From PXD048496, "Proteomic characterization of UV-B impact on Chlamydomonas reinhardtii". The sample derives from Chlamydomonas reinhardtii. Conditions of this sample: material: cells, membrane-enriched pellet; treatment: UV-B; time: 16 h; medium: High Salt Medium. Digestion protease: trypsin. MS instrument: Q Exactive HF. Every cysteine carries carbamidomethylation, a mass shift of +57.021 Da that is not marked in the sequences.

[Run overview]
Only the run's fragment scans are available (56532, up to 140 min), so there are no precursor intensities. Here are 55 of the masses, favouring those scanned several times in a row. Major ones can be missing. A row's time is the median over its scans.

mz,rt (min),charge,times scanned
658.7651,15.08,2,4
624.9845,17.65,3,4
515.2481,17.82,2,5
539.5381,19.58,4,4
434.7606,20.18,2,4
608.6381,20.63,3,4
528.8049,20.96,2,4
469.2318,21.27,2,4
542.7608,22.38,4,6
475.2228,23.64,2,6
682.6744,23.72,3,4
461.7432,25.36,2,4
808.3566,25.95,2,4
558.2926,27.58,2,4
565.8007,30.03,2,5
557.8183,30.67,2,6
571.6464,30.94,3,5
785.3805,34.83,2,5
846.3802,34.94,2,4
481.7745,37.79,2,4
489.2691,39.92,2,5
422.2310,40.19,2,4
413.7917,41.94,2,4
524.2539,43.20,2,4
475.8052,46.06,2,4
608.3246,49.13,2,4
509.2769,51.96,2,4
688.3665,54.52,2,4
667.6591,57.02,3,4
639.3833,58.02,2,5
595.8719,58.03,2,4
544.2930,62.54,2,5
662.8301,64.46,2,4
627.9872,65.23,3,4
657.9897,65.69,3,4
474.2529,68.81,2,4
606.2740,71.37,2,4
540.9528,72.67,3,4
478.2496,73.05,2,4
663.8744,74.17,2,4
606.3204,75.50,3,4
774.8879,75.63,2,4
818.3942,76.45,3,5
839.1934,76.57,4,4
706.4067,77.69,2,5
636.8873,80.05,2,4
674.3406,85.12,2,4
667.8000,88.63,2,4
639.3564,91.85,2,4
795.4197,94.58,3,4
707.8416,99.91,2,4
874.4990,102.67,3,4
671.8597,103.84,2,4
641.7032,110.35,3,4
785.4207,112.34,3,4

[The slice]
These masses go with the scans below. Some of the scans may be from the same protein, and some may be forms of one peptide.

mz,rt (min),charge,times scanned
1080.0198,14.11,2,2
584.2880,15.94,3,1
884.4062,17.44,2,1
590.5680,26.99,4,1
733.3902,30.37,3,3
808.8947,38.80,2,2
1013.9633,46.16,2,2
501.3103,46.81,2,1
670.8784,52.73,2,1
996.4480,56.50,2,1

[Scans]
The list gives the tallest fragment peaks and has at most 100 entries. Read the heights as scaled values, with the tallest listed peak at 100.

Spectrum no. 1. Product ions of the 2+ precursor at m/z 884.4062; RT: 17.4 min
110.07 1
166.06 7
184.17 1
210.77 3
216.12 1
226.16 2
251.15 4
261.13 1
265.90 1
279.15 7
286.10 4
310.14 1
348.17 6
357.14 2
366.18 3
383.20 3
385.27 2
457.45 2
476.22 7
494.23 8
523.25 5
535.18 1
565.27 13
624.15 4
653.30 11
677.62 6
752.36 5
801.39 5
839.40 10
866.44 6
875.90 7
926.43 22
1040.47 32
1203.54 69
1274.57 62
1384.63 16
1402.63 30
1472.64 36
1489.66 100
Putative peptide: [+27.9949]-HLSQAYNSSVGGYNSR (fairly high)
Fragment matches: imm H = 110.07 | b1+ = 166.06 | a2+ = 251.15 | b2-H2O+ = 261.13 | b2+ = 279.15 | b3-H2O+ = 348.17 | b3+ = 366.18 | b4-H2O+ = 476.22 | b4+ = 494.23 | b5+ = 565.27 | y6+ = 653.30 | y7+ = 752.36 | y8+ = 839.40 | prec-NH3++ = 875.90 | y9+ = 926.43 | y10+ = 1040.47 | y11+ = 1203.54 | y12+ = 1274.57 | y13-H2O+ = 1384.63 | y13+ = 1402.63 | y14-NH3+ = 1472.64 | y14+ = 1489.66

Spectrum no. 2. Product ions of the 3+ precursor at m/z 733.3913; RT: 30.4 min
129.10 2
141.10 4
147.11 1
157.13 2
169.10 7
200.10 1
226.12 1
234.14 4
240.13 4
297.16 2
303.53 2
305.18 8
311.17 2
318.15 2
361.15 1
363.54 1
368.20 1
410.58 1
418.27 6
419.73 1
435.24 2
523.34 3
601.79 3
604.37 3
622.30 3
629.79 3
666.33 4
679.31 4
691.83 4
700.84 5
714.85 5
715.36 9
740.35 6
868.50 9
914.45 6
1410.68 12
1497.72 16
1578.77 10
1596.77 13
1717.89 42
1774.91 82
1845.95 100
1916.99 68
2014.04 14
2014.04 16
Putative peptide: ALPAAGPD[-18.0106]GVRPPSPNDSVIASK (very low); alternatively ALPAAGPDGVRPPSPND[-18.0106]SVIASK (very low); alternatively ALPAAGPDGVRPPS[-18.0106]PNDSVIASK (very low)
Fragment matches for the first candidate: y1-H2O+ = 129.10 | PA-CO internal = 141.10 | y1+ = 147.11 | a2+ = 157.13 | PA internal = 169.10 | AAG internal = 200.10 | AGP internal = 226.12 | y2+ = 234.14 | PAA internal = 240.13 | PAAG internal = 297.16 | y3+ = 305.18 | y4+ = 418.27 | y6+ = 604.37 | y17+ = 1717.89 | y18+ = 1774.91 | y19+ = 1845.95 | y20+ = 1916.99 | y21+ = 2014.04

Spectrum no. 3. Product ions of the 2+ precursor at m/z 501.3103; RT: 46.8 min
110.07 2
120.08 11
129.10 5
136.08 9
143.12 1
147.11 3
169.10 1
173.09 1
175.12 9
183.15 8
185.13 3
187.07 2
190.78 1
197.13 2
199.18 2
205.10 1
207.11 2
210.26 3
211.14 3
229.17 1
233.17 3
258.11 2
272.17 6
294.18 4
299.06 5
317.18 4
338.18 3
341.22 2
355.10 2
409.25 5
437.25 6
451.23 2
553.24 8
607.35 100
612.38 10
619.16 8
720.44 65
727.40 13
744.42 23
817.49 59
Putative peptide: IAPLGLVYR (high)
Fragment matches: imm Y = 136.08 | AP internal = 169.10 | y1+ = 175.12 | PL-CO internal = 183.15 | b2+ = 185.13 | PL internal = 211.14 | y2+ = 338.18 | y7++ = 409.25 | y3+ = 437.25 | y5+ = 607.35 | y6+ = 720.44 | y7+ = 817.49

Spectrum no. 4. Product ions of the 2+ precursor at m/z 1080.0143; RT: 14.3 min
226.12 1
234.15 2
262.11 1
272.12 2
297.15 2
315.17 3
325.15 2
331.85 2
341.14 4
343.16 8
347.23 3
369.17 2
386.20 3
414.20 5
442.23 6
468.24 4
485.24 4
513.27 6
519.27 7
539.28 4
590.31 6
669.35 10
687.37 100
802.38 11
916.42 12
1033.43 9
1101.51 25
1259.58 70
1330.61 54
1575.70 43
Putative peptide: VAN[+0.9840]GVAASSAAGTGQNDPAGDISK (fairly high)
Fragment matches: y2+ = 234.15 | N[+0.9840]GV internal = 272.12 | a4+ = 315.17 | b4-H2O+ = 325.15 | DPAG internal = 341.14 | b4+ = 343.16 | y3+ = 347.23 | b5+ = 442.23 | b6+ = 513.27 | y5+ = 519.27 | y6+ = 590.31 | y7-H2O+ = 669.35 | y7+ = 687.37 | y8+ = 802.38 | y9+ = 916.42 | y11+ = 1101.51 | y13+ = 1259.58 | y14+ = 1330.61 | y17+ = 1575.70

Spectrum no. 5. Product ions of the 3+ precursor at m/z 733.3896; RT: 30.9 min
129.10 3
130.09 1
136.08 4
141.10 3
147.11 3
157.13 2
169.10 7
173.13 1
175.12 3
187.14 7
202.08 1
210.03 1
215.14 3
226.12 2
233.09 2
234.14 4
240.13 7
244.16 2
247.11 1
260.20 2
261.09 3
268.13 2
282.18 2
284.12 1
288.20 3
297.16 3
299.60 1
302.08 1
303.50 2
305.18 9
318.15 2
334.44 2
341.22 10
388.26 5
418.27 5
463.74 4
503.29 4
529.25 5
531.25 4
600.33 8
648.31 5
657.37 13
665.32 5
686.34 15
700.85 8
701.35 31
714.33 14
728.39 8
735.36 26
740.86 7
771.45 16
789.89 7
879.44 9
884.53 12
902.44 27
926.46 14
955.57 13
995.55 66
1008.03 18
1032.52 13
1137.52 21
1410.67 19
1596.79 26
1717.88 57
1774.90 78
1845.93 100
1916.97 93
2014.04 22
Putative peptide: ALPAAGPDGVRPPSPND[-18.0106]SVIASK (very low); alternatively ALPAAGPDGVRPPS[-18.0106]PNDSVIASK (very low); alternatively ALPAAGPDGVRPPSPNDS[-18.0106]VIASK (very low); alternatively ALPAAGPD[-18.0106]GVRPPSPNDSVIASK (very low)
Fragment matches for the first candidate: y1-H2O+ = 129.10 | y1-NH3+ = 130.09 | PA-CO internal = 141.10 | y1+ = 147.11 | a2+ = 157.13 | PA internal = 169.10 | AGP internal = 226.12 | y2+ = 234.14 | PAA internal = 240.13 | b3+ = 282.18 | D[-18.0106]SV internal = 284.12 | PAAG internal = 297.16 | y3+ = 305.18 | y4+ = 418.27 | b13++ = 600.33 | y18-NH3++ = 879.44 | y17+ = 1717.88 | y18+ = 1774.90 | y19+ = 1845.93 | y20+ = 1916.97 | y21+ = 2014.04

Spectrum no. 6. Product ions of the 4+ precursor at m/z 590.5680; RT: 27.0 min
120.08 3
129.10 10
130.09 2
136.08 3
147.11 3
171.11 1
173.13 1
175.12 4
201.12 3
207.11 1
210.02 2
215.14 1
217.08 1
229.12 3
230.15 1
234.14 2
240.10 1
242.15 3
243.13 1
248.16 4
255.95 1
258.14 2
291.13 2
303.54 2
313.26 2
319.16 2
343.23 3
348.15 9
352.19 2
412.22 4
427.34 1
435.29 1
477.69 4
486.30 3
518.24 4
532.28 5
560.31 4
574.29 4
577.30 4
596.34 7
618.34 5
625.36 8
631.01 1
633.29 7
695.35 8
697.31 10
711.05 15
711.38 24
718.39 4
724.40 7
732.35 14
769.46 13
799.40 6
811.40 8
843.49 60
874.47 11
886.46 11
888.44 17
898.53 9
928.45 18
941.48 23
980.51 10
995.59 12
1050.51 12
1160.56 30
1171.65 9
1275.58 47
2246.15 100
Putative peptide: IDEEGRVIEFAEKPKGEALTK (high)
Fragment matches: imm F = 120.08 | y1-H2O+ = 129.10 | y1-NH3+ = 130.09 | y1+ = 147.11 | a2+ = 201.12 | b2+ = 229.12 | y2-H2O+ = 230.15 | y2+ = 248.16 | y3-H2O+ = 343.23 | EFA internal = 348.15 | y9++ = 486.30 | PKGEAL internal = 596.34 | y6+ = 618.34 | y19+++ = 711.05 | y19+++ M+1 = 711.38 | y13++ = 724.40 | b7+ = 799.40 | y8+ = 843.49 | y11+ = 1171.65 | y20+ = 2246.15

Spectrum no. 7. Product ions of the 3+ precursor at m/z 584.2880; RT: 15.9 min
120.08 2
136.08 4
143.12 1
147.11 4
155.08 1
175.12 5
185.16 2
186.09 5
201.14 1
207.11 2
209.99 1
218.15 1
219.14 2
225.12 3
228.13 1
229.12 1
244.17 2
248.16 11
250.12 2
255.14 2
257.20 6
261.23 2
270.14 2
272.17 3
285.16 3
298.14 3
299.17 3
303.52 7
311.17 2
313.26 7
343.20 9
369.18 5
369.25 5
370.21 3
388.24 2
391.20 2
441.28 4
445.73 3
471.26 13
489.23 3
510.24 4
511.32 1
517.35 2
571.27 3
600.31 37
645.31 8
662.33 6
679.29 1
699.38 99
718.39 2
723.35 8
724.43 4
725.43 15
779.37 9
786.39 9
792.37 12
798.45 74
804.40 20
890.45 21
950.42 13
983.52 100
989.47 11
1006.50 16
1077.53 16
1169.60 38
Putative peptide: IQADVM[+15.9949]ATLKDDADTK (very low); alternatively [+27.9949]-GKAAVDYAGQQAPYQR (very low)
Fragment matches for the first candidate: y1+ = 147.11 | b2-NH3+ = 225.12 | y2+ = 248.16 | y12++ = 662.33 | y7+ = 792.37 | y9-NH3+ = 989.47 | y9+ = 1006.50 | y10+ = 1077.53

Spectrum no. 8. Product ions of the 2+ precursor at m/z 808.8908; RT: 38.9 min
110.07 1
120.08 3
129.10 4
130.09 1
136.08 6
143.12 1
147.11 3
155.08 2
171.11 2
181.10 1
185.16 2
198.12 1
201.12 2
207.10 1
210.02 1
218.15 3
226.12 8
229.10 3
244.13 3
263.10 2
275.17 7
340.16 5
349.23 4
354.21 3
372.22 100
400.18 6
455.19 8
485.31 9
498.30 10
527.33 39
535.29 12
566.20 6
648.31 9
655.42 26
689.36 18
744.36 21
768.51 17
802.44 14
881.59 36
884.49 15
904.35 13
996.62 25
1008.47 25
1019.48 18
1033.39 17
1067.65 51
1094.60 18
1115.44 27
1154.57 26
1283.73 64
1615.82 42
Putative peptide: MPGANDFGNEVIPGAK (high)
Fragment matches: imm F = 120.08 | y1-H2O+ = 129.10 | y1-NH3+ = 130.09 | y1+ = 147.11 | y2-NH3+ = 201.12 | y2+ = 218.15 | PGA internal = 226.12 | b2+ = 229.10 | y3+ = 275.17 | PGAN internal = 340.16 | y4-H2O+ = 354.21 | y4+ = 372.22 | PGAND internal = 455.19 | y5+ = 485.31 | y9+ = 884.49 | b9+ = 904.35 | b10+ = 1033.39 | b11-NH3+ = 1115.44
Probably co-isolated: VAYSEADLLKPAAIR (2+, m/z 808.95): b2+ = 171.11 | y5+ = 527.33 | y6+ = 655.42 | y7+ = 768.51 | y8+ = 881.59 | y9+ = 996.62 | y10+ = 1067.65 | y12+ = 1283.73

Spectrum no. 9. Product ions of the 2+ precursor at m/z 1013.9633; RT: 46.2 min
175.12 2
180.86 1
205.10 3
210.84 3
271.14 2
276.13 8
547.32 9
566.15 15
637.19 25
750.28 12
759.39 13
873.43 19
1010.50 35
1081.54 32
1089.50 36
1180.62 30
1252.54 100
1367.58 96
Putative peptide: GFAVADVDYGGSTGYGTAYR (fairly high)
Fragment matches: y1+ = 175.12 | b2+ = 205.10 | b3+ = 276.13 | y11+ = 1089.50 | y12+ = 1252.54 | y13+ = 1367.58

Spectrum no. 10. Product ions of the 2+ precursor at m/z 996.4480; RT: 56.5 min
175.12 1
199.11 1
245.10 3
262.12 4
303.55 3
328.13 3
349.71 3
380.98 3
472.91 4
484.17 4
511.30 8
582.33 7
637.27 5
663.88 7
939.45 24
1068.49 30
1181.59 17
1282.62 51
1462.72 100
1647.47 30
Putative peptide: NFGM[+15.9949]PM[+15.9949]TIEPVYFEER (fairly high)
Fragment matches: y1+ = 175.12 | b2-NH3+ = 245.10 | b2+ = 262.12 | y7+ = 939.45 | y8+ = 1068.49 | y9+ = 1181.59 | y10+ = 1282.62 | y12-CH4SO+ = 1462.72

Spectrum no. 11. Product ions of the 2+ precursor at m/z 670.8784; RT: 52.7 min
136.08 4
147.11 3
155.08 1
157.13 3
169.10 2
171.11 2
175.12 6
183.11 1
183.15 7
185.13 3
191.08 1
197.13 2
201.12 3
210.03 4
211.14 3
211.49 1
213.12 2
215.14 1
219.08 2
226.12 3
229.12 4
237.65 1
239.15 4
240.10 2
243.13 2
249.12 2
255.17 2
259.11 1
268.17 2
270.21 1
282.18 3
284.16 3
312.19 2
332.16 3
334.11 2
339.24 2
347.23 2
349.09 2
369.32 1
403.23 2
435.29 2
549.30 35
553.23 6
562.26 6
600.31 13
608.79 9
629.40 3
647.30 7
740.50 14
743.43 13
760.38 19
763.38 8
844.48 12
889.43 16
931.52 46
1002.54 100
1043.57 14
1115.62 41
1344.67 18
Putative peptide: GAPIASTGLGLLDR (high)
Fragment matches: y1+ = 175.12 | b3+ = 226.12 | API internal = 282.18 | y3+ = 403.23 | y7+ = 743.43 | y8+ = 844.48 | y9+ = 931.52 | y10+ = 1002.54 | y11+ = 1115.62

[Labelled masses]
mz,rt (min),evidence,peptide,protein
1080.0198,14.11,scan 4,VAN[+0.9840]GVAASSAAGTGQNDPAGDISK,STA6
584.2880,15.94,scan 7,IQADVM[+15.9949]ATLKDDADTK (only a guess),"Uncharacterized protein (A0A2K3CTP3), if the peptide is right"
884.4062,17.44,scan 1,[+27.9949]-HLSQAYNSSVGGYNSR,STA6
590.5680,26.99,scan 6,IDEEGRVIEFAEKPKGEALTK,STA6
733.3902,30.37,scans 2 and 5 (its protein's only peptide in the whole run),ALPAAGPDGVRPPSPND[-18.0106]SVIASK (only a guess),"Uncharacterized protein (A8J635), if the peptide is right (rests on one peptide)"
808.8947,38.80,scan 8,MPGANDFGNEVIPGAK,STA6
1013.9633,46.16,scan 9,GFAVADVDYGGSTGYGTAYR,Peptidase S9 prolyl oligopeptidase catalytic domain-containing protein (A0A2K3D9C0)
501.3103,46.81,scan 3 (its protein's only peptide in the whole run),IAPLGLVYR,ADP-ribosylhydrolase ARH3 (A0A2K3DNZ9) (rests on one peptide)
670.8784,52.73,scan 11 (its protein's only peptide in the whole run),GAPIASTGLGLLDR,Uncharacterized protein (A0A2K3DAN2) (rests on one peptide)
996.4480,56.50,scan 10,NFGM[+15.9949]PM[+15.9949]TIEPVYFEER,Uncharacterized protein (A0A2K3E8A6)

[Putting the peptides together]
- Scans 1, 4, 6 and 8: 4 peptides of Glucose-1-phosphate adenylyltransferase (STA6, Q9LLL6). These scans cover residues 57-80, 145-160, 250-270 and 312-327 of its 514 residues.